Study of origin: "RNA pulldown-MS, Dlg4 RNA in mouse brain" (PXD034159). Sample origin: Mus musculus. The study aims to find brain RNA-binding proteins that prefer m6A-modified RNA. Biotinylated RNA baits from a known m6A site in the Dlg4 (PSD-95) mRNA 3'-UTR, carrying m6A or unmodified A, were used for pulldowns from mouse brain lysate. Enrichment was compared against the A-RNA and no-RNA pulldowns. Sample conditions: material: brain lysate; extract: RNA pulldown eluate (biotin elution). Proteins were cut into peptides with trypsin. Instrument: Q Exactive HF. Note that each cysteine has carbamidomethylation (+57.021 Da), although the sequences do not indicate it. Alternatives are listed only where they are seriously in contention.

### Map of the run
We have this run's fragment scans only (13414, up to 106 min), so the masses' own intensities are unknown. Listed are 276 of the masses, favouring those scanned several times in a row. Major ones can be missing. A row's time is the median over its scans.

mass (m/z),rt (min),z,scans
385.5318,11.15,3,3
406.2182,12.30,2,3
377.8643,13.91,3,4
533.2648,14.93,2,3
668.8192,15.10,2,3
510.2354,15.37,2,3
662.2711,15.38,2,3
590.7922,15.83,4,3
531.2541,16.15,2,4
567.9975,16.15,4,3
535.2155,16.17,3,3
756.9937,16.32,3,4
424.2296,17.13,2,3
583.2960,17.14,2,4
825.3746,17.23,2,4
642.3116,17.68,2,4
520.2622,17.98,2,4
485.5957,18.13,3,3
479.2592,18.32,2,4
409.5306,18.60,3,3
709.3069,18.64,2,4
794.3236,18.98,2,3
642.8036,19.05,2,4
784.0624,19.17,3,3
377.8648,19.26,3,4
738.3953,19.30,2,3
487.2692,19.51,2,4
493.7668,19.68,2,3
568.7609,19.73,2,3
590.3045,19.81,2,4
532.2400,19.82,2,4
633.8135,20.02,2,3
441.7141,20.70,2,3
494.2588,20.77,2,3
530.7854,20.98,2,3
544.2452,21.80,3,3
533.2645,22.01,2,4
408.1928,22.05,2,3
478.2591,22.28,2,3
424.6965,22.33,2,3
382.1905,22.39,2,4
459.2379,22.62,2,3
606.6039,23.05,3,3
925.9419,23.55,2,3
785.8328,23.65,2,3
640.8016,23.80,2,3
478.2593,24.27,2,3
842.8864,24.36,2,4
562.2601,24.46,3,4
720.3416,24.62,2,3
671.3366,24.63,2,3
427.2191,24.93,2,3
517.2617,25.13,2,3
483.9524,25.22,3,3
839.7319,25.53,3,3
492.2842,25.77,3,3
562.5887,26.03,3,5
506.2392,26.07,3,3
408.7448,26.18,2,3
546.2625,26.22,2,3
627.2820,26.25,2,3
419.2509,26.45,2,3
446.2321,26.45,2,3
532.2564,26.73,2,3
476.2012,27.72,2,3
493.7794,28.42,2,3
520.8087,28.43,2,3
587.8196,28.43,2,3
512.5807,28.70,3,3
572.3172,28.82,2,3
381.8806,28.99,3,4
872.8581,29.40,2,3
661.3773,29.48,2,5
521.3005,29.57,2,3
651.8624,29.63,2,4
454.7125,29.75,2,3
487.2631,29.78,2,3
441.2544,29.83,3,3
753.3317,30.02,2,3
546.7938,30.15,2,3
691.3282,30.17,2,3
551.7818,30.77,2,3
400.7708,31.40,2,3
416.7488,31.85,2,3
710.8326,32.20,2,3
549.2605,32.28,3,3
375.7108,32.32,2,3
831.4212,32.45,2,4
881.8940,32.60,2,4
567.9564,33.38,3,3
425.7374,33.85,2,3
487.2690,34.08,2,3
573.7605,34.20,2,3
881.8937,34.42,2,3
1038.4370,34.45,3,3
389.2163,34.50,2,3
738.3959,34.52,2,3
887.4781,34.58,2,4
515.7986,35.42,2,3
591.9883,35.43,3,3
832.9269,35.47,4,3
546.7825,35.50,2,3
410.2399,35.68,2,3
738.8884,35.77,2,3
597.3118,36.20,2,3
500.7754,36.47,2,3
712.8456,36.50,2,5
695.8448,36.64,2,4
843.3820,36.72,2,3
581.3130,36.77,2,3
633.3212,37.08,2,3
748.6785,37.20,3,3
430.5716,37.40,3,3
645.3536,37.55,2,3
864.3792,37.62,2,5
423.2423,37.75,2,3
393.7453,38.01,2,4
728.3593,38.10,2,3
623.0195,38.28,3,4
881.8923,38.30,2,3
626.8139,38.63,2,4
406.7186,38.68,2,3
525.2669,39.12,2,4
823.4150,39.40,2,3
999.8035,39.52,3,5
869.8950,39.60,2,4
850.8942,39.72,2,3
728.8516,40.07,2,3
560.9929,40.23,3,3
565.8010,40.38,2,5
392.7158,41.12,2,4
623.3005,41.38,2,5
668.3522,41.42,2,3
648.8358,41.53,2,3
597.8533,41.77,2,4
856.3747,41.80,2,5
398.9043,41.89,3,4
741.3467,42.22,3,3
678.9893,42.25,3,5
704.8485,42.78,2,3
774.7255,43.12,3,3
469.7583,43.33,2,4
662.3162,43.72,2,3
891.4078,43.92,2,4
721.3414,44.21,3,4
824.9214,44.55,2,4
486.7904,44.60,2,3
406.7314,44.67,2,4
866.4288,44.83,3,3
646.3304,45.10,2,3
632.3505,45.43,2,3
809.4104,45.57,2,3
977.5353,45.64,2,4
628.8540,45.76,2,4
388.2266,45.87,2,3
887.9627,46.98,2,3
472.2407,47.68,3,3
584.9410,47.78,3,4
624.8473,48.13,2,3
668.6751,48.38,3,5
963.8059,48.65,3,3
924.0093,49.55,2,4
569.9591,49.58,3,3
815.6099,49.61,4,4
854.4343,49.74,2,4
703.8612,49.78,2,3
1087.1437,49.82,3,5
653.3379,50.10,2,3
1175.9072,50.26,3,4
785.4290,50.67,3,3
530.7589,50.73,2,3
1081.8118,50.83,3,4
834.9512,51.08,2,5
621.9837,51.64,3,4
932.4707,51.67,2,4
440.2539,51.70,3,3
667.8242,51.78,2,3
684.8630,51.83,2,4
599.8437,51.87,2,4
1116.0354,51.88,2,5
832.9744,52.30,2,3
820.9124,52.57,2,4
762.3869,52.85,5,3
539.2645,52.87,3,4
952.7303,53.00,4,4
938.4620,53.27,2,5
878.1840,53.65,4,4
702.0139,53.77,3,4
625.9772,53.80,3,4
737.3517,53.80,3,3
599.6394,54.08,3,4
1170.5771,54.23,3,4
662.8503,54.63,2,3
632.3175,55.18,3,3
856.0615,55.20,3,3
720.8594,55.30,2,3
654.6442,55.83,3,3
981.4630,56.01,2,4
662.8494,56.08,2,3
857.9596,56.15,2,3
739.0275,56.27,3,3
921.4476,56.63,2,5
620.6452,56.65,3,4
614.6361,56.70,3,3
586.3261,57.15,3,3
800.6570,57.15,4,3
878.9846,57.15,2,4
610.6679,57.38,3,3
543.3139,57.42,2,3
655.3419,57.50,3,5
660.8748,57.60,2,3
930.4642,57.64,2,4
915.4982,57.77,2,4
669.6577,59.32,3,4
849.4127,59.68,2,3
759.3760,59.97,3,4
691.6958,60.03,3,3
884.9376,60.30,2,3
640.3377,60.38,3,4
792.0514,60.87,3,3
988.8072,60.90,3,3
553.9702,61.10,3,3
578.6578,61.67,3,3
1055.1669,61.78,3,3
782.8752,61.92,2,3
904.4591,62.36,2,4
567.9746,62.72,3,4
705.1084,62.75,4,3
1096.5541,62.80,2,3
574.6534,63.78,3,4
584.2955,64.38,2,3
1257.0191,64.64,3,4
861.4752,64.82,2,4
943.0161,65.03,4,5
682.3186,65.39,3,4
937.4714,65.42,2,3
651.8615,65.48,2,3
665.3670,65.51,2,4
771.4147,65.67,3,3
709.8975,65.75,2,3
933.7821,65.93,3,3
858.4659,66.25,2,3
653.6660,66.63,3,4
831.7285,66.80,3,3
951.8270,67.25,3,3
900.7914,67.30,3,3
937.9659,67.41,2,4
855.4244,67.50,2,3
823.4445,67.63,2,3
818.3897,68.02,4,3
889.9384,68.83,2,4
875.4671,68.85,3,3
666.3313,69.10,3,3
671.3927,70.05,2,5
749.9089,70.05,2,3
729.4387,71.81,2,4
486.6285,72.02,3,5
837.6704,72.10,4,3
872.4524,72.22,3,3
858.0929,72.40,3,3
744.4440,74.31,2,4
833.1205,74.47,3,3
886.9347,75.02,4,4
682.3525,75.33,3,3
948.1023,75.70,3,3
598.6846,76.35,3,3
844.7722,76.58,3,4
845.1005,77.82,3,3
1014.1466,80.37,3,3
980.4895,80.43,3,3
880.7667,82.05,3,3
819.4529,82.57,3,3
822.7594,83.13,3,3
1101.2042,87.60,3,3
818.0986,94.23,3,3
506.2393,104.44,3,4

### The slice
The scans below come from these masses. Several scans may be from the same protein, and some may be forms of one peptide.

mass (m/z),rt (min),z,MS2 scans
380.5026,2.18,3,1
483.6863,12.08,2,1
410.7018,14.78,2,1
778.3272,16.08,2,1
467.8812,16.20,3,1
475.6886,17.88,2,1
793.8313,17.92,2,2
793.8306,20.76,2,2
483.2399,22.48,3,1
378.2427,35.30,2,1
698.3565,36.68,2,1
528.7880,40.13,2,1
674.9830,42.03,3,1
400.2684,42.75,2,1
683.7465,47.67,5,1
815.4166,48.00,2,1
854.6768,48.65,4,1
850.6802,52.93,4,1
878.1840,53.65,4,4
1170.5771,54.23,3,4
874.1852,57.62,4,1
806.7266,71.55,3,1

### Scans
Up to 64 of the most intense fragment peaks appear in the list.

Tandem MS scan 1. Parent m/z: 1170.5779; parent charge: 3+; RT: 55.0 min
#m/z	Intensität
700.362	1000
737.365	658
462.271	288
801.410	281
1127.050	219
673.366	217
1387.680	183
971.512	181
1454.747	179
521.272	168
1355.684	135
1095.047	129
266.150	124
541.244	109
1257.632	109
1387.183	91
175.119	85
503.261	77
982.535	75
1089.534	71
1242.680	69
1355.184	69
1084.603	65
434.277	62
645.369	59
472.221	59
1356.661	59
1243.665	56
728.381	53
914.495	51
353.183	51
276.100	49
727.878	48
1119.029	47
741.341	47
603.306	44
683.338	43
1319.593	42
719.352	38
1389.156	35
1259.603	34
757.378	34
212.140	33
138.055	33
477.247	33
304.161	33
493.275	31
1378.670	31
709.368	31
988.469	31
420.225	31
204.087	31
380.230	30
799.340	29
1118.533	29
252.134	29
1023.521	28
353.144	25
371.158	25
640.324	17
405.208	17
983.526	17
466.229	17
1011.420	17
Fragment matches:
175.119 y(1)
304.161 y(2)
405.208 y(3)
603.306 y(5)
700.362 y(6)
801.410 y(7)
914.495 y(8)
971.512 y(9)
1084.603 y(10)
1242.680 y(12)
1454.747 y(14)
727.878 y(14)^2
1127.050 y(22)^2
1387.183 y(28)^2
276.100 b(3)
541.244 b(6)
737.365 b(8)
1089.534 b(12)
1257.632 b(14)
683.338 y(6)-NH3
1095.047 y(22)-CH4SO^2
1118.533 y(22)-NH3^2
1355.184 y(28)-CH4SO^2
1378.670 y(28)-NH3^2
477.247 b(6)-CH4SO
673.366 b(8)-CH4SO
719.352 b(8)-H2O
709.368 a(8)
252.134 int. PPG
266.150 int. PPA
353.183 int. PPGT
371.158 int. PDGT
420.225 int. PAPPG
462.271 int. PPAPV
521.272 int. PPGTPA
728.381 y(14)^2 isotope
1119.029 y(22)-NH3^2 isotope
1355.684 y(28)-CH4SO^2 isotope
1387.680 y(28)^2 isotope
Putative IDs: {"GAM[+15.9949]PPAPVPPGTPAPPGPATMM[+15.9949]PDGTLGLTPPTTER": "45%", "GAM[+15.9949]PPAPVPPGTPAPPGPATM[+15.9949]MPDGTLGLTPPTTER": "45%"}
The peaks do not settle the modification site.
Source protein: Non-POU domain-containing octamer-binding protein (Nono, Q99K48)

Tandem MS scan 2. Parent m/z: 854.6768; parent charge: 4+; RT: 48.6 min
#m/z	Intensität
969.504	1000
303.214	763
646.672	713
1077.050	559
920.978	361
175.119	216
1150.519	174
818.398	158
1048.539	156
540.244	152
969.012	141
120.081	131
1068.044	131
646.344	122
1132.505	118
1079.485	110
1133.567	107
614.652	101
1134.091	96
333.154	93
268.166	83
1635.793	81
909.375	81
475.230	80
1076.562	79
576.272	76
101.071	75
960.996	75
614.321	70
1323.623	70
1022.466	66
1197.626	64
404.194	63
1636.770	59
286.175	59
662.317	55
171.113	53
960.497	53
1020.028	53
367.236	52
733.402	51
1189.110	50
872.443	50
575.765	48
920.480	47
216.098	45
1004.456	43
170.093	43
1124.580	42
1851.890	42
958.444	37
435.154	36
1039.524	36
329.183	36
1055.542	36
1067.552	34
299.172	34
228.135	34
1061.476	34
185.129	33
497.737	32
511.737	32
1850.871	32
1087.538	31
Fragment matches:
175.119 y(1)
303.214 y(2)
733.402 y(6)
872.443 y(16)^2
920.978 y(17)^2
614.321 y(17)^3
969.504 y(18)^2
646.672 y(18)^3
1020.028 y(19)^2
1048.539 y(20)^2
1077.050 y(21)^2
1197.626 y(24)^2
333.154 b(3)
404.194 b(4)
475.230 b(5)
576.272 b(6)
909.375 b(9)
1022.466 b(10)
1079.485 b(11)
1150.519 b(12)
960.497 y(18)-H2O^2
960.996 y(18)-NH3^2
1039.524 y(20)-H2O^2
1068.044 y(21)-H2O^2
1124.580 y(22)-H2O^2
1189.110 y(24)-NH3^2
1004.456 b(10)-H2O
1061.476 b(11)-H2O
1132.505 b(12)-H2O
171.113 int. GI
185.129 int. AI
216.098 int. GGT
228.135 int. GIG
299.172 int. GIGA
329.183 int. IGGT
435.154 int. TM[+15.9949]EG
101.071 immonium Q
120.081 immonium F
614.652 y(17)^3 isotope
Putative IDs: {"FGQAATM[+15.9949]EGIGAIGGTPPAFNRPAPGAEFAPN[+0.9840]KR": "98%"}
Source protein: Non-POU domain-containing octamer-binding protein (Nono, Q99K48)

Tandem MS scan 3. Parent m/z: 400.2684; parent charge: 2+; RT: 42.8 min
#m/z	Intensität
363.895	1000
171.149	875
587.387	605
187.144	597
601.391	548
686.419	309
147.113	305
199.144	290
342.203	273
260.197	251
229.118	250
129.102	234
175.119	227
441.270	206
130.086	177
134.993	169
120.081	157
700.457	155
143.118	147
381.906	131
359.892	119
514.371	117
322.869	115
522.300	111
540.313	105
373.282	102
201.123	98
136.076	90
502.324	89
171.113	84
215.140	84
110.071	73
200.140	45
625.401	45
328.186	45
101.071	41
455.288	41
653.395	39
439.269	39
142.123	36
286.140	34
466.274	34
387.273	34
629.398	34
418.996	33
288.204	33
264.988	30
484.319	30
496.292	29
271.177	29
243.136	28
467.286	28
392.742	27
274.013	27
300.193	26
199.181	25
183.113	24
Fragment matches:
147.113 y(1)
260.197 y(2)
373.282 y(3)
502.324 y(4)
601.391 y(5)
700.457 y(6)
199.144 b(2)
129.102 y(1)-H2O
130.086 y(1)-NH3
171.149 a(2)
328.186 int. VVE
342.203 int. VEL
441.270 int. VVEL
455.288 int. VELL
Putative IDs: {"VVVELLK": "75%", "VVVEIIK": "25%"}
These differ only by I and L, which have the same mass.
Source protein: E3 ubiquitin-protein ligase HERC2 (Herc2, Q4U2R1) (or a close relative)

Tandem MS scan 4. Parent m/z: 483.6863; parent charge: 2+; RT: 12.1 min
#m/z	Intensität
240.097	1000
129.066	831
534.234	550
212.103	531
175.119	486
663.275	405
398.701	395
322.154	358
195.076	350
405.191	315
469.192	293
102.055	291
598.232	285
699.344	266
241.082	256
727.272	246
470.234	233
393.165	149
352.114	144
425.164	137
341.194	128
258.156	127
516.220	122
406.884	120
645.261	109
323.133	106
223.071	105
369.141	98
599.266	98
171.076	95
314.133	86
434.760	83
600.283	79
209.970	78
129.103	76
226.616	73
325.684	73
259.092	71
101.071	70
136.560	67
Fragment matches:
175.119 y(1)
322.154 y(2)
469.192 y(3)
598.232 y(4)
727.272 y(5)
240.097 b(2)
369.141 b(3)
258.156 y(2)-CH4SO
405.191 y(3)-CH4SO
534.234 y(4)-CH4SO
663.275 y(5)-CH4SO
223.071 b(2)-NH3
352.114 b(3)-NH3
212.103 a(2)
101.071 immonium Q
102.055 immonium E
Putative IDs: {"[-17.0265]-QQEEM[+15.9949]M[+15.9949]R": "99%"}
Source protein: Non-POU domain-containing octamer-binding protein (Nono, Q99K48)

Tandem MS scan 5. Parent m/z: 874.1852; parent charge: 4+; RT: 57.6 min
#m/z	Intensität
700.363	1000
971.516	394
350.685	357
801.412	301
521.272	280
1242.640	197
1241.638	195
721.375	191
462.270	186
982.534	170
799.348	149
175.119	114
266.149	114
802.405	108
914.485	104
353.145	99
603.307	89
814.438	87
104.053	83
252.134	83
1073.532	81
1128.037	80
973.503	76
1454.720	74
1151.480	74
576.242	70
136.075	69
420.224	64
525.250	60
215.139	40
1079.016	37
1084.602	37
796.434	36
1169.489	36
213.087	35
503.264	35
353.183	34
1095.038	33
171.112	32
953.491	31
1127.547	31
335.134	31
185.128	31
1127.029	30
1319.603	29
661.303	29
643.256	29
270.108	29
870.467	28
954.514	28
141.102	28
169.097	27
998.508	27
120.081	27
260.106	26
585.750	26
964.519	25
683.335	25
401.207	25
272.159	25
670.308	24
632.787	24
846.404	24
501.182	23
Fragment matches:
175.119 y(1)
603.307 y(5)
700.363 y(6)
350.685 y(6)^2
801.412 y(7)
401.207 y(7)^2
914.485 y(8)
971.516 y(9)
1084.602 y(10)
1454.720 y(14)
1127.029 y(22)^2
260.106 b(3)
525.250 b(6)
721.375 b(8)
1073.532 b(12)
1241.638 b(14)
683.335 y(6)-NH3
953.491 y(9)-H2O
141.102 int. PA-CO
169.097 int. PA
171.112 int. LG
213.087 int. PD
215.139 int. TL
252.134 int. PPG
266.149 int. PPA
270.108 int. PDG
272.159 int. GTL
353.183 int. PPGT
420.224 int. PAPPG
462.270 int. PPAPV
521.272 int. PPGTPA
104.053 immonium M
1242.640 b(14) isotope
Putative IDs: {"GAMPPAPVPPGTPAPPGPATM[+15.9949]MPDGTLGLTPPTTER": "45%", "GAMPPAPVPPGTPAPPGPATMM[+15.9949]PDGTLGLTPPTTER": "45%"}
The peaks do not settle the modification site.
Source protein: Non-POU domain-containing octamer-binding protein (Nono, Q99K48)

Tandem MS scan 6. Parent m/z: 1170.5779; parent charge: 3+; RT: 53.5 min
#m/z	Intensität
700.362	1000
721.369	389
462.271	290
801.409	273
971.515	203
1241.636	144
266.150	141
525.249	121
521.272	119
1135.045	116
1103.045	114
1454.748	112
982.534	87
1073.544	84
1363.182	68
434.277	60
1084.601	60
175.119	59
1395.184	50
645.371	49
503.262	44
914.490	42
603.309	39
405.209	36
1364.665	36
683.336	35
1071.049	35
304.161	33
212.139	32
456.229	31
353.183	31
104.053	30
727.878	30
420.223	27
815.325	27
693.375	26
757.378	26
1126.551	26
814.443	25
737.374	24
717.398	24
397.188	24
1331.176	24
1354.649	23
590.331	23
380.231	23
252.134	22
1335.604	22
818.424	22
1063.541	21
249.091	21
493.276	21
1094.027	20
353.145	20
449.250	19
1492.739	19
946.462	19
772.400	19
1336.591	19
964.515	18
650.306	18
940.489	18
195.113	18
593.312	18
Fragment matches:
175.119 y(1)
304.161 y(2)
405.209 y(3)
603.309 y(5)
700.362 y(6)
801.409 y(7)
914.490 y(8)
971.515 y(9)
1084.601 y(10)
1454.748 y(14)
727.878 y(14)^2
1135.045 y(22)^2
1395.184 y(28)^2
525.249 b(6)
721.369 b(8)
818.424 b(9)
1073.544 b(12)
1241.636 b(14)
683.336 y(6)-NH3
1103.045 y(22)-CH4SO^2
1363.182 y(28)-CH4SO^2
693.375 a(8)
195.113 int. PP
249.091 int. TM[+15.9949]
252.134 int. PPG
266.150 int. PPA
353.183 int. PPGT
397.188 int. AMPP
420.223 int. PAPPG
462.271 int. PPAPV
521.272 int. PPGTPA
104.053 immonium M
Putative IDs: {"GAMPPAPVPPGTPAPPGPATM[+15.9949]M[+15.9949]PDGTLGLTPPTTER": "90%"}
Source protein: Non-POU domain-containing octamer-binding protein (Nono, Q99K48)

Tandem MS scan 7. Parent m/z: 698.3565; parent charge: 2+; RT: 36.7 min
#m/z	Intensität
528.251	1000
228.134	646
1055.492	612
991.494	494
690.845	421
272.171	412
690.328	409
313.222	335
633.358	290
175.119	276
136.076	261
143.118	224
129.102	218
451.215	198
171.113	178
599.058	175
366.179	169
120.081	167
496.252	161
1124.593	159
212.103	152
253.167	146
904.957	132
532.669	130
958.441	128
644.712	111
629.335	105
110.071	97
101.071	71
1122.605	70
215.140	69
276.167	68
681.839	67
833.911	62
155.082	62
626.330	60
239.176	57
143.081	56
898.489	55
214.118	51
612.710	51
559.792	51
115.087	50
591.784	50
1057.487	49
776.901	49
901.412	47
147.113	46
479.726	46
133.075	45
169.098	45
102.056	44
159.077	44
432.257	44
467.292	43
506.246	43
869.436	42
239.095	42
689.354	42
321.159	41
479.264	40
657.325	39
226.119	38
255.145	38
Fragment matches:
175.119 y(1)
506.246 y(4)
690.328 y(6)
901.412 y(8)
451.215 y(8)^2
958.441 y(9)
479.726 y(9)^2
1055.492 y(10)
528.251 y(10)^2
171.113 b(2)
228.134 b(3)
626.330 y(6)-CH4SO
991.494 y(10)-CH4SO
496.252 y(10)-CH4SO^2
143.118 a(2)
689.354 parent-H2O^2
366.179 int. PGPN
Putative IDs: {"GLGLPGPNPSPM[+15.9949]SR": "99%"}
Source protein: Decreased expression in renal and prostate cancer protein (Derpc, P0CG14)

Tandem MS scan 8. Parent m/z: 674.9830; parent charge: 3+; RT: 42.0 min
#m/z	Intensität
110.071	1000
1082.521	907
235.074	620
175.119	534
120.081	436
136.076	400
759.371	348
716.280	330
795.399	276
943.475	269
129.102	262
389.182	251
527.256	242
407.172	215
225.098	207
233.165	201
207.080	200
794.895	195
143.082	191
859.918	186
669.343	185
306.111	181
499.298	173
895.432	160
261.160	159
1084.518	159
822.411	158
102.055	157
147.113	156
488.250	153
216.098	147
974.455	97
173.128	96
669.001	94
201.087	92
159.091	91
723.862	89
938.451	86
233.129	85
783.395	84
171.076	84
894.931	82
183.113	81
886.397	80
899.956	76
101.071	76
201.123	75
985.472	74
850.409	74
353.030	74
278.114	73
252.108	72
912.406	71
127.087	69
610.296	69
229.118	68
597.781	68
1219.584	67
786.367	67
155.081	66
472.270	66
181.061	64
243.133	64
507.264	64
Fragment matches:
175.119 y(1)
822.411 y(7)
985.472 y(8)
1082.521 y(9)
1219.584 y(10)
610.296 y(10)^2
723.862 y(12)^2
759.371 y(13)^2
794.895 y(14)^2
894.931 y(16)^2
938.451 y(17)^2
235.074 b(2)
306.111 b(3)
850.409 y(15)-H2O^2
171.076 b(2)-CH4SO
207.080 a(2)
278.114 a(3)
143.082 int. AA
173.128 int. SL-CO
183.113 int. SL-H2O
201.087 int. AE
201.123 int. SL
216.098 int. QS
252.108 int. NH
101.071 immonium Q
102.055 immonium E
110.071 immonium H
120.081 immonium F
136.076 immonium Y
795.399 y(14)^2 isotope
895.432 y(16)^2 isotope
Putative IDs: {"M[+15.9949]SAEAALNHPYFQSLGDR": "99%"}
Source protein: Cyclin-dependent kinase 18 (Cdk18, Q04899)

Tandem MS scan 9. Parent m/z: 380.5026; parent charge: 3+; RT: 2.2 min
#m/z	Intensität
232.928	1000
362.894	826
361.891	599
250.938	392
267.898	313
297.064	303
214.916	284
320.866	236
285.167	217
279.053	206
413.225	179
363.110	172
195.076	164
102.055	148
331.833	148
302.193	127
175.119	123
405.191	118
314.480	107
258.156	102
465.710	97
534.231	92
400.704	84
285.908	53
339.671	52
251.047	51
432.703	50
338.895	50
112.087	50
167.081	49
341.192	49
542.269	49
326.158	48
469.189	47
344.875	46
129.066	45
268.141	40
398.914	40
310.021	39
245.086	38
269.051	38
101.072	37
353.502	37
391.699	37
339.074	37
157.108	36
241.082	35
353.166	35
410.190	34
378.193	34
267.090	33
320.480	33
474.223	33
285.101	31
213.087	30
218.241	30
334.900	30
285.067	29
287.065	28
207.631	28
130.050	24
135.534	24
Relative to scan 4, the neutral mass is about 173.13 Da heavier. Recurring here: scan 4's y(1) and y(3). Shifted by that mass: that scan's b(2) to 413.225 (b(3) here), b(3) to 542.269 (b(4) here).
Fragment matches:
175.119 y(1)
469.189 y(3)
285.167 b(2)
413.225 b(3)
542.269 b(4)
157.108 y(1)-H2O
258.156 y(2)-CH4SO
405.191 y(3)-CH4SO
534.231 y(4)-CH4SO
268.141 b(2)-NH3
101.072 immonium Q
102.055 immonium E
112.087 immonium R-NH3
Putative IDs: {"RQQEEM[+15.9949]M[+15.9949]R": "90%"}
Source protein: Non-POU domain-containing octamer-binding protein (Nono, Q99K48)

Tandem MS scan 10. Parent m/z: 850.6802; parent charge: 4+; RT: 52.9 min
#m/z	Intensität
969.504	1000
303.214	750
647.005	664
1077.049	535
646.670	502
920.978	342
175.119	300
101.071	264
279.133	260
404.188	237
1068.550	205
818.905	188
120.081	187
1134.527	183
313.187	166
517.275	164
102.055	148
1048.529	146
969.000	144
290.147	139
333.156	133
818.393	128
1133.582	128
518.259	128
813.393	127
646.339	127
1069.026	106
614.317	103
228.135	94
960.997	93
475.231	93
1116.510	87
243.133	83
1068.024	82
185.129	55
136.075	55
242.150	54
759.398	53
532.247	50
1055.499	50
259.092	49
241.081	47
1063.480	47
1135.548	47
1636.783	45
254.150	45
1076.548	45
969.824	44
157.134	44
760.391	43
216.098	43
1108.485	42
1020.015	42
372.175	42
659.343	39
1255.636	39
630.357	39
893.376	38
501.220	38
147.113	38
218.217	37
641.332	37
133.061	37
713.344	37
Against scan 2, the neutral mass is about 15.99 Da lighter. The peaks in common include that scan's y(2), y(17)^2, y(17)^3, y(18)^2, y(18)^3, y(19)^2, y(20)^2 and y(21)^2. Moved by the same mass: that scan's b(9) to 893.376, b(11) to 1063.480, b(12) to 1134.527.
Fragment matches:
175.119 y(1)
303.214 y(2)
1255.636 y(12)
920.978 y(17)^2
614.317 y(17)^3
969.504 y(18)^2
646.670 y(18)^3
1020.015 y(19)^2
1048.529 y(20)^2
1077.049 y(21)^2
1133.582 y(22)^2
333.156 b(3)
404.188 b(4)
475.231 b(5)
893.376 b(9)
1063.480 b(11)
1134.527 b(12)
960.997 y(18)-NH3^2
1068.024 y(21)-H2O^2
1068.550 y(21)-NH3^2
1116.510 b(12)-H2O
157.134 int. AI-CO
185.129 int. AI
216.098 int. GGT
228.135 int. GIG
242.150 int. IGA
101.071 immonium Q
102.055 immonium E
120.081 immonium F
647.005 y(18)^3 isotope
Putative IDs: {"FGQAATMEGIGAIGGTPPAFNRPAPGAEFAPN[+0.9840]KR": "85%"}
Source protein: Non-POU domain-containing octamer-binding protein (Nono, Q99K48)

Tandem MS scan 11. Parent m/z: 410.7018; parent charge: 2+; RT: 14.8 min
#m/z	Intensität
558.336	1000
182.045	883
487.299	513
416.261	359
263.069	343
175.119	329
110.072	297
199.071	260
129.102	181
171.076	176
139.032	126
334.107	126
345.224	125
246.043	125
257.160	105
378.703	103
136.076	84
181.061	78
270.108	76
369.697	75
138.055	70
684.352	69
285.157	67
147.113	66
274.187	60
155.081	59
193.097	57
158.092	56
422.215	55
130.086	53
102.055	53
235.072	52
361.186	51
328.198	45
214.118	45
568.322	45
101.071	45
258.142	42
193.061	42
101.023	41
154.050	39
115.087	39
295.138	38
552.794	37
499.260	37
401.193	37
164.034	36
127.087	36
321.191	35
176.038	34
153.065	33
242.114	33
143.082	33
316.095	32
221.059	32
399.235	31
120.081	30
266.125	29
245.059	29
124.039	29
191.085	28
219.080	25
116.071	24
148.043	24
Fragment matches:
175.119 y(1)
274.187 y(2)
345.224 y(3)
416.261 y(4)
487.299 y(5)
558.336 y(6)
263.069 b(2)
334.107 b(3)
158.092 y(1)-NH3
257.160 y(2)-NH3
328.198 y(3)-NH3
399.235 y(4)-NH3
199.071 b(2)-CH4SO
245.059 b(2)-H2O
270.108 b(3)-CH4SO
316.095 b(3)-H2O
235.072 a(2)
378.703 parent-CH4SO^2
115.087 int. AA-CO
143.082 int. AA
191.085 int. M[+15.9949]A-CO
214.118 int. AAA
219.080 int. M[+15.9949]A
285.157 int. AAAA
Putative IDs: {"DM[+15.9949]AAAAVR": "99%"}
Source protein: RNA 3'-terminal phosphate cyclase (RtcA, Q9D7H3)

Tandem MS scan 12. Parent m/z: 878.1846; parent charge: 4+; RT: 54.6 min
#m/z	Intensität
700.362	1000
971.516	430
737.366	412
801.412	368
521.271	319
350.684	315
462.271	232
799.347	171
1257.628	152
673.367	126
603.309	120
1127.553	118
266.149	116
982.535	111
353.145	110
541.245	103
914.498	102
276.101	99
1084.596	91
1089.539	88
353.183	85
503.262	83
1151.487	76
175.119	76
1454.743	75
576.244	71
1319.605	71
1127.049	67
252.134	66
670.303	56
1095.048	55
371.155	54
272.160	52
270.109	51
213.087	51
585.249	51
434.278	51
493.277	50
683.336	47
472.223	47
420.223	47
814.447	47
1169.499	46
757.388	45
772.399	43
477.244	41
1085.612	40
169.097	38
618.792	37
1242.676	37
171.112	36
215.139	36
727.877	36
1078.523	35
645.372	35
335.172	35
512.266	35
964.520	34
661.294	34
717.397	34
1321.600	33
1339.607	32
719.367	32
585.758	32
Fragment matches:
175.119 y(1)
603.309 y(5)
700.362 y(6)
350.684 y(6)^2
801.412 y(7)
914.498 y(8)
971.516 y(9)
1084.596 y(10)
1242.676 y(12)
1454.743 y(14)
727.877 y(14)^2
1078.523 y(21)^2
1127.049 y(22)^2
276.101 b(3)
541.245 b(6)
737.366 b(8)
1089.539 b(12)
1257.628 b(14)
683.336 y(6)-NH3
1095.048 y(22)-CH4SO^2
477.244 b(6)-CH4SO
673.367 b(8)-CH4SO
169.097 int. PA
171.112 int. LG
213.087 int. PD
215.139 int. TL
252.134 int. PPG
266.149 int. PPA
270.109 int. PDG
272.160 int. GTL
353.183 int. PPGT
371.155 int. PDGT
420.223 int. PAPPG
462.271 int. PPAPV
521.271 int. PPGTPA
1127.553 y(22)^2 isotope
Putative IDs: {"GAM[+15.9949]PPAPVPPGTPAPPGPATMM[+15.9949]PDGTLGLTPPTTER": "45%", "GAM[+15.9949]PPAPVPPGTPAPPGPATM[+15.9949]MPDGTLGLTPPTTER": "40%"}
The peaks do not settle the modification site.
Source protein: Non-POU domain-containing octamer-binding protein (Nono, Q99K48)

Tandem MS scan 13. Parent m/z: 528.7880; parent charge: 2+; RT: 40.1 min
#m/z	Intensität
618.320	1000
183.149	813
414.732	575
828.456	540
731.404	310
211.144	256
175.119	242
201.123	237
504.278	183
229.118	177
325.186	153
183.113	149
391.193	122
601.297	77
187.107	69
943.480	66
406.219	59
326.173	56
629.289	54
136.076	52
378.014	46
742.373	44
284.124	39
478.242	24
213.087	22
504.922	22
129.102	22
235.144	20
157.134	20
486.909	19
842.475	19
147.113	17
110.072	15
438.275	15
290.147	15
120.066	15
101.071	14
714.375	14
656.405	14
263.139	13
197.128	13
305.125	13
Fragment matches:
175.119 y(1)
290.147 y(2)
391.193 y(3)
504.278 y(4)
618.320 y(5)
731.404 y(6)
828.456 y(7)
414.732 y(7)^2
943.480 y(8)
229.118 b(2)
326.173 b(3)
601.297 y(5)-NH3
714.375 y(6)-NH3
406.219 y(7)-NH3^2
201.123 a(2)
183.149 int. PI-CO
211.144 int. PI
213.087 int. DP
325.186 int. PIN
Putative IDs: {"LDPINLTDR": "99%"}
Source protein: RNA 3'-terminal phosphate cyclase (RtcA, Q9D7H3)

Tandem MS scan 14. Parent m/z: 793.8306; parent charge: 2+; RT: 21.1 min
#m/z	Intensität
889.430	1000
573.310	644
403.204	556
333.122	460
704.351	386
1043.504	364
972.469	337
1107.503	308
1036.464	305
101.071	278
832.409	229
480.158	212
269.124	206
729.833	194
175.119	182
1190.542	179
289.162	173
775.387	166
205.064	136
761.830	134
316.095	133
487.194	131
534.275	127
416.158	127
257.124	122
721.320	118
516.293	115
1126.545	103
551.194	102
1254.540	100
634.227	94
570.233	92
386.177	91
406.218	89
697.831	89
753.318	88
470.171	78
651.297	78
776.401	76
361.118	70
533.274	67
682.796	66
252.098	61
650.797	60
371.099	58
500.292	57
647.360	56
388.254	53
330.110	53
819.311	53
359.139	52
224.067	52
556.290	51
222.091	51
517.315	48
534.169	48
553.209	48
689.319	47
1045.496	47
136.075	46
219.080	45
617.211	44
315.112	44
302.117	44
Fragment matches:
175.119 y(1)
289.162 y(2)
403.204 y(3)
516.293 y(4)
573.310 y(5)
704.351 y(6)
775.387 y(7)
832.409 y(8)
889.430 y(9)
1036.464 y(10)
1107.503 y(11)
480.158 b(4)
551.194 b(5)
386.177 y(3)-NH3
972.469 y(10)-CH4SO
1043.504 y(11)-CH4SO
534.169 b(5)-NH3
634.227 b(6)-CH4SO
819.311 b(9)-CH4SO
761.830 parent-CH4SO^2
205.064 int. M[+15.9949]G
219.080 int. AM[+15.9949]
333.122 int. AM[+15.9949]GG
101.071 immonium Q
Putative IDs: {"MGQM[+31.9898]AM[+15.9949]GGAMGINNR": "80%", "M[+31.9898]GQMAM[+15.9949]GGAMGINNR": "10%"}
The peaks do not settle the modification site.
Source protein: Non-POU domain-containing octamer-binding protein (Nono, Q99K48)

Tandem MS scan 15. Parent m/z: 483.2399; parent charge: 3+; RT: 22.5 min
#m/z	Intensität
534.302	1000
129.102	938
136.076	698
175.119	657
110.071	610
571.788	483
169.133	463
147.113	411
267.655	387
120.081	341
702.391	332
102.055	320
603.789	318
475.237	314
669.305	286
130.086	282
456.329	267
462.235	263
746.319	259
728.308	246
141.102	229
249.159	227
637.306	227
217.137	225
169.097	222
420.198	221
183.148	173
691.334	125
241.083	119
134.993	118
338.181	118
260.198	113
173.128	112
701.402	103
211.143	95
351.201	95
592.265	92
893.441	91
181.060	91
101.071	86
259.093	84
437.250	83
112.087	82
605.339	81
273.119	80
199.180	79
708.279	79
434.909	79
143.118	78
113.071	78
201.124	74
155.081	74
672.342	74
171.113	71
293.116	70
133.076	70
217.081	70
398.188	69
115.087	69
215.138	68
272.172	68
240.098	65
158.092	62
Fragment matches:
175.119 y(1)
338.181 y(2)
437.250 y(3)
534.302 y(4)
267.655 y(4)^2
605.339 y(5)
702.391 y(6)
746.319 b(6)
637.306 b(11)^2
158.092 y(1)-NH3
728.308 b(6)-H2O
102.055 immonium E
112.087 immonium R-NH3
136.076 immonium Y
Putative IDs: {"KEEEETPAPVYR": "99%"}
Source protein: E3 ubiquitin-protein ligase HERC2 (Herc2, Q4U2R1)

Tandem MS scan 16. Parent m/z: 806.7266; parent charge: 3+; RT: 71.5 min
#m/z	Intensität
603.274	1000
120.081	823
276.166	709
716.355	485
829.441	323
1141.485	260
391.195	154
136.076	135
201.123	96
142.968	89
Fragment matches:
276.166 y(2)
391.195 y(3)
603.274 y(5)
716.355 y(6)
829.441 y(7)
1141.485 b(11)
201.123 int. SL
120.081 immonium F
Putative IDs: {"TSGPEPQSLDEFTSLLIPDDTR": "90%"}
Source protein: E3 ubiquitin-protein ligase HERC2 (Herc2, Q4U2R1)

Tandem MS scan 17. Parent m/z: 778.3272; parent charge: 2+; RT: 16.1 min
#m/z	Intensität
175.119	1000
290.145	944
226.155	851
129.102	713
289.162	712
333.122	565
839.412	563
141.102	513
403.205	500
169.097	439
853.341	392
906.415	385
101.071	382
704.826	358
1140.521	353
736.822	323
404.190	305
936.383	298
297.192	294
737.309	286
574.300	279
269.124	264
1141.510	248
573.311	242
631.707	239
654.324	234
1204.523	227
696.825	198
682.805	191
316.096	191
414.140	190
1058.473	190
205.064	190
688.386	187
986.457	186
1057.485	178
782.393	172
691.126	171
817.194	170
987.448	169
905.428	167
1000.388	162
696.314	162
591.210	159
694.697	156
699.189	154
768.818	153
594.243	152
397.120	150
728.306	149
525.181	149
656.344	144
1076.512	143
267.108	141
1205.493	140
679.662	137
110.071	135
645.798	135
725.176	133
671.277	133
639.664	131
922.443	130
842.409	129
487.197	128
Fragment matches:
175.119 y(1)
290.145 y(2)
404.190 y(3)
574.300 y(5)
205.064 b(2)
333.122 b(3)
269.124 b(3)-CH4SO
316.096 b(3)-NH3
101.071 immonium Q
Putative IDs: {"M[+15.9949]GQMAMGGAMGINN[+0.9840]R": "35%", "MGQMAMGGAM[+15.9949]GIN[+0.9840]NR": "15%"}
The peaks do not settle the modification site.
Source protein: Non-POU domain-containing octamer-binding protein (Nono, Q99K48), if the peptide is right

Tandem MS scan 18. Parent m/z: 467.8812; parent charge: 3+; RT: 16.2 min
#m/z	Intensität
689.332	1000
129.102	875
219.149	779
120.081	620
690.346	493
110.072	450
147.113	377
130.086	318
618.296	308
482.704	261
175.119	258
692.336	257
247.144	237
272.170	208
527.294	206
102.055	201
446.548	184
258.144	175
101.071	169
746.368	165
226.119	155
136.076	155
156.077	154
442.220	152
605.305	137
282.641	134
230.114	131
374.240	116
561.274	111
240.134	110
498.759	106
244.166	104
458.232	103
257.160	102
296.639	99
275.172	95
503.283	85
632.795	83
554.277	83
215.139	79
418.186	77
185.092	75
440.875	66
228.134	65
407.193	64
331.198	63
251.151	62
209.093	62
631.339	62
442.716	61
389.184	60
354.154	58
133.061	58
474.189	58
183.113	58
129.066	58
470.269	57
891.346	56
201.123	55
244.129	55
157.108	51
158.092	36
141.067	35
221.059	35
Fragment matches:
147.113 y(1)
275.172 y(2)
374.240 y(3)
503.283 y(4)
631.339 y(5)
746.368 y(6)
442.220 y(7)^2
498.759 y(8)^2
129.102 y(1)-H2O
130.086 y(1)-NH3
257.160 y(2)-H2O
258.144 y(2)-NH3
554.277 y(9)-H2O^2
446.548 parent-CH4SO^3
101.071 immonium Q
102.055 immonium E
110.072 immonium H
Putative IDs: {"M[+15.9949]EELHN[+0.9840]QEVQK": "95%"}
Source protein: Non-POU domain-containing octamer-binding protein (Nono, Q99K48)

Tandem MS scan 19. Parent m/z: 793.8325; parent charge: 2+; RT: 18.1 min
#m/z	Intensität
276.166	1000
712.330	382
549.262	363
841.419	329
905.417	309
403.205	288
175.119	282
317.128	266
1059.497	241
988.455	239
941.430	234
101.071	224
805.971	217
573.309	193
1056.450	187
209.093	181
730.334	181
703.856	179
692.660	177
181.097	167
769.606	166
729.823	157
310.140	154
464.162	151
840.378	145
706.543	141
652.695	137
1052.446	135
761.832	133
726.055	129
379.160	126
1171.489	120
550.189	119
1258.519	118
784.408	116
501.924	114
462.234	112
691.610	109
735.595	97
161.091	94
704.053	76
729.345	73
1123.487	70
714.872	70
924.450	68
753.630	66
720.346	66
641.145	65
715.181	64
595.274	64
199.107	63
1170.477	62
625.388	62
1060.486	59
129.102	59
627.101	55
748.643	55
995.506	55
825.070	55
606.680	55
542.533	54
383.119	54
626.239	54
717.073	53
Fragment matches:
175.119 y(1)
403.205 y(3)
573.309 y(5)
1052.446 y(10)
1123.487 y(11)
317.128 b(3)
464.162 b(4)
761.832 parent-CH4SO^2
101.071 immonium Q
Putative IDs: {"MGQM[+15.9949]AM[+31.9898]GGAMGINNR": "20%", "MGQM[+15.9949]AMGGAM[+31.9898]GINNR": "10%"}
The peaks do not settle the modification site.
Source protein: Non-POU domain-containing octamer-binding protein (Nono, Q99K48), if the peptide is right

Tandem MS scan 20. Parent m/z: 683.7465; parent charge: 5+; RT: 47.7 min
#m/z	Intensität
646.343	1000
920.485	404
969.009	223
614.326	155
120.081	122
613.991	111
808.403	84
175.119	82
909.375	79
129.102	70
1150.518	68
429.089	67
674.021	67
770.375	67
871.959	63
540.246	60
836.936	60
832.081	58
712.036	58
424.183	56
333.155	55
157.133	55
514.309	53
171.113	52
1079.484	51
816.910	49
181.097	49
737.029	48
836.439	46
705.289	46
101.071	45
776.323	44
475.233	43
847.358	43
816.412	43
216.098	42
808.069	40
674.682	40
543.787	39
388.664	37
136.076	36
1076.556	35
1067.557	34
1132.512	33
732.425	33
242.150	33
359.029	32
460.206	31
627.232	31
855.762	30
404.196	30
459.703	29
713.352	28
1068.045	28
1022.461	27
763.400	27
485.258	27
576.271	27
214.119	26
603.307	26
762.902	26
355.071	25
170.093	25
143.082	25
Against scan 2, the neutral mass is about 0.98 Da lighter. The peaks in common include that scan's b(3), b(4), b(5), b(9), b(10), b(11), b(12) and y(1). Moved by the same mass, divided by the ion's charge: that scan's y(16)^2 to 871.959, y(17)^2 to 920.485, y(17)^3 to 613.991, y(18)^2 to 969.009, y(18)^3 to 646.343.
Fragment matches:
175.119 y(1)
514.309 y(4)
543.787 y(10)^2
762.902 y(14)^2
836.439 y(15)^2
871.959 y(16)^2
920.485 y(17)^2
613.991 y(17)^3
969.009 y(18)^2
646.343 y(18)^3
1076.556 y(21)^2
333.155 b(3)
404.196 b(4)
475.233 b(5)
909.375 b(9)
1022.461 b(10)
1079.484 b(11)
1150.518 b(12)
1067.557 y(21)-H2O^2
1068.045 y(21)-NH3^2
1132.512 b(12)-H2O
143.082 int. AA
171.113 int. GI
216.098 int. GGT
242.150 int. IGA
101.071 immonium Q
120.081 immonium F
614.326 y(17)^3 isotope
763.400 y(14)^2 isotope
836.936 y(15)^2 isotope
Putative IDs: {"FGQAATM[+15.9949]EGIGAIGGTPPAFNRPAPGAEFAPNKR": "99%"}
Source protein: Non-POU domain-containing octamer-binding protein (Nono, Q99K48)

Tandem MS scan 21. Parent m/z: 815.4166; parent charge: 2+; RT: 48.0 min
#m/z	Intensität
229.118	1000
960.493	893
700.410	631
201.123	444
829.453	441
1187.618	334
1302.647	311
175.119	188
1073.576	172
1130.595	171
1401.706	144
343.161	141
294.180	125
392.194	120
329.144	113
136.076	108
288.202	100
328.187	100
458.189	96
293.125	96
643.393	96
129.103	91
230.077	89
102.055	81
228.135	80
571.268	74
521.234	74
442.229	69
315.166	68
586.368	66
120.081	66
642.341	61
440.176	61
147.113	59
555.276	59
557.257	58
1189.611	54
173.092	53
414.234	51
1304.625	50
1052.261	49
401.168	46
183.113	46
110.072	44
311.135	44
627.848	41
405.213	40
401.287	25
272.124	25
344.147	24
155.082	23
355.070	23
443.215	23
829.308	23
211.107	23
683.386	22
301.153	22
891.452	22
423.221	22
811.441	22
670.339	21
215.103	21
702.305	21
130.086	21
Fragment matches:
175.119 y(1)
288.202 y(2)
401.287 y(3)
586.368 y(5)
643.393 y(6)
700.410 y(7)
829.453 y(8)
960.493 y(9)
1073.576 y(10)
1130.595 y(11)
1187.618 y(12)
1302.647 y(13)
1401.706 y(14)
229.118 b(2)
328.187 b(3)
443.215 b(4)
557.257 b(6)
670.339 b(7)
683.386 y(7)-NH3
811.441 y(8)-H2O
211.107 b(2)-H2O
201.123 a(2)
215.103 int. VD
228.135 int. GGI
230.077 int. DGG
272.124 int. VDG
329.144 int. VDGG
343.161 int. DGGI
344.147 int. EVD
401.168 int. EVDG
102.055 immonium E
Putative IDs: {"VEVDGGIMEGGGQILR": "99%"}
Source protein: RNA 3'-terminal phosphate cyclase (RtcA, Q9D7H3)

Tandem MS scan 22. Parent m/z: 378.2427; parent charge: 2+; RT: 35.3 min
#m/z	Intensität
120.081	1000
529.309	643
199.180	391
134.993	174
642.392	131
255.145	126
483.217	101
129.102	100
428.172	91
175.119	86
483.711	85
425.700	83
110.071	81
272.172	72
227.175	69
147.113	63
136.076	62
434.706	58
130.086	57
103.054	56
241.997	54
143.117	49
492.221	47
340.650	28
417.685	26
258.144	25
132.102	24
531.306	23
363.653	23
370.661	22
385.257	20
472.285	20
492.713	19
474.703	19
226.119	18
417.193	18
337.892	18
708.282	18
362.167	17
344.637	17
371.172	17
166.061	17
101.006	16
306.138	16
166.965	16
Fragment matches:
175.119 y(1)
272.172 y(2)
385.257 y(3)
472.285 y(4)
529.309 y(5)
642.392 y(6)
227.175 b(2)
255.145 y(2)-NH3
199.180 a(2)
258.144 int. LGS
Putative IDs: {"LLGSLPR": "50%", "LLGSIPR": "50%"}
These differ only by I and L, which have the same mass.
Source protein: E3 ubiquitin-protein ligase HERC2 (Herc2, Q4U2R1) (or a close relative)

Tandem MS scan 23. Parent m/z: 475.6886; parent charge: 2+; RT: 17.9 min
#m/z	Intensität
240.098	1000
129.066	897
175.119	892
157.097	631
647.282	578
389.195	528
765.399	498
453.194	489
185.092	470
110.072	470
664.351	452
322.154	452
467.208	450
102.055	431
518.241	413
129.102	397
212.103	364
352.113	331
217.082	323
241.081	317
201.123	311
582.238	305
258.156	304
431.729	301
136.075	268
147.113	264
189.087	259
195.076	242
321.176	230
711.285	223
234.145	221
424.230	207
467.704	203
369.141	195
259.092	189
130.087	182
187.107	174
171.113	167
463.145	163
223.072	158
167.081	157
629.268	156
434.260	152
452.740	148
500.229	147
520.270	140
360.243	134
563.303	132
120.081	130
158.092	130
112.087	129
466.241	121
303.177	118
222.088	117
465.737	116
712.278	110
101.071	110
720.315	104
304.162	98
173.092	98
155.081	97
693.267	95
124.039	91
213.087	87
Compared with scan 4, this peptide measures about 16.00 Da lighter. The peaks in common include scan 4's b(2), b(3), y(1) and y(2). Shifted by that mass: that scan's y(3) to 453.194, y(4) to 582.238, y(5) to 711.285.
Fragment matches:
175.119 y(1)
322.154 y(2)
453.194 y(3)
582.238 y(4)
711.285 y(5)
240.098 b(2)
369.141 b(3)
158.092 y(1)-NH3
258.156 y(2)-CH4SO
389.195 y(3)-CH4SO
518.241 y(4)-CH4SO
647.282 y(5)-CH4SO
693.267 y(5)-H2O
222.088 b(2)-H2O
223.072 b(2)-NH3
352.113 b(3)-NH3
212.103 a(2)
101.071 immonium Q
102.055 immonium E
112.087 immonium R-NH3
Putative IDs: {"[-17.0265]-QQEEMM[+15.9949]R": "90%", "[-17.0265]-QQEEM[+15.9949]MR": "10%"}
The peaks do not settle the modification site.
Source protein: Non-POU domain-containing octamer-binding protein (Nono, Q99K48)

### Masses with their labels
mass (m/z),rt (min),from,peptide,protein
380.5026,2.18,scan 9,RQQEEM[+15.9949]M[+15.9949]R,Nono
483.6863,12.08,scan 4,[-17.0265]-QQEEM[+15.9949]M[+15.9949]R,Nono
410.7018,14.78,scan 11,DM[+15.9949]AAAAVR,RtcA
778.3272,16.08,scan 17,M[+15.9949]GQMAMGGAMGINN[+0.9840]R (only a guess),"Nono, if the peptide is right"
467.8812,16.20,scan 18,M[+15.9949]EELHN[+0.9840]QEVQK,Nono
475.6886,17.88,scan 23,[-17.0265]-QQEEMM[+15.9949]R (site uncertain),Nono
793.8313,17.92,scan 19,MGQM[+15.9949]AM[+31.9898]GGAMGINNR (only a guess),"Nono, if the peptide is right"
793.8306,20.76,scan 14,MGQM[+31.9898]AM[+15.9949]GGAMGINNR (site uncertain),Nono
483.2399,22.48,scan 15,KEEEETPAPVYR,Herc2
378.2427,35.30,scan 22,LLGSLPR (I or L uncertain),Herc2 (or a close relative)
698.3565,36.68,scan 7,GLGLPGPNPSPM[+15.9949]SR,Derpc
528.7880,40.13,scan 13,LDPINLTDR,RtcA
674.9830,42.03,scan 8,M[+15.9949]SAEAALNHPYFQSLGDR,Cdk18
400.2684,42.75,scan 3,VVVELLK (I or L uncertain),Herc2 (or a close relative)
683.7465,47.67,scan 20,FGQAATM[+15.9949]EGIGAIGGTPPAFNRPAPGAEFAPNKR,Nono
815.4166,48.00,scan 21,VEVDGGIMEGGGQILR,RtcA
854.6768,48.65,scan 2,FGQAATM[+15.9949]EGIGAIGGTPPAFNRPAPGAEFAPN[+0.9840]KR,Nono
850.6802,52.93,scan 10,FGQAATMEGIGAIGGTPPAFNRPAPGAEFAPN[+0.9840]KR,Nono
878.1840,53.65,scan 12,GAM[+15.9949]PPAPVPPGTPAPPGPATMM[+15.9949]PDGTLGLTPPTTER (site uncertain),Nono
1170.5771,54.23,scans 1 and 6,GAMPPAPVPPGTPAPPGPATM[+15.9949]M[+15.9949]PDGTLGLTPPTTER,Nono
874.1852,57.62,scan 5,GAMPPAPVPPGTPAPPGPATM[+15.9949]MPDGTLGLTPPTTER (site uncertain),Nono
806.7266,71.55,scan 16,TSGPEPQSLDEFTSLLIPDDTR,Herc2

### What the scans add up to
- Scans 1, 2, 4, 5, 6, 9, 10, 12, 14, 18, 20 and 23: 6 peptides of Non-POU domain-containing octamer-binding protein (Nono, Q99K48). These scans cover residues 328-338, 359-366 and 386-470 of its 473 residues. Scans 17 and 19 may belong here too.
- Scans 3, 15, 16 and 22: 4 peptides of E3 ubiquitin-protein ligase HERC2 (Herc2, Q4U2R1). These scans cover residues 83-94, 1537-1543 and 3528-3556 of its 4836 residues. 2 of the peptides could also come from a close relative.
- Scans 11, 13 and 21: 3 peptides of RNA 3'-terminal phosphate cyclase (RtcA, Q9D7H3). These scans cover residues 6-21, 178-186 and 209-216 of its 366 residues.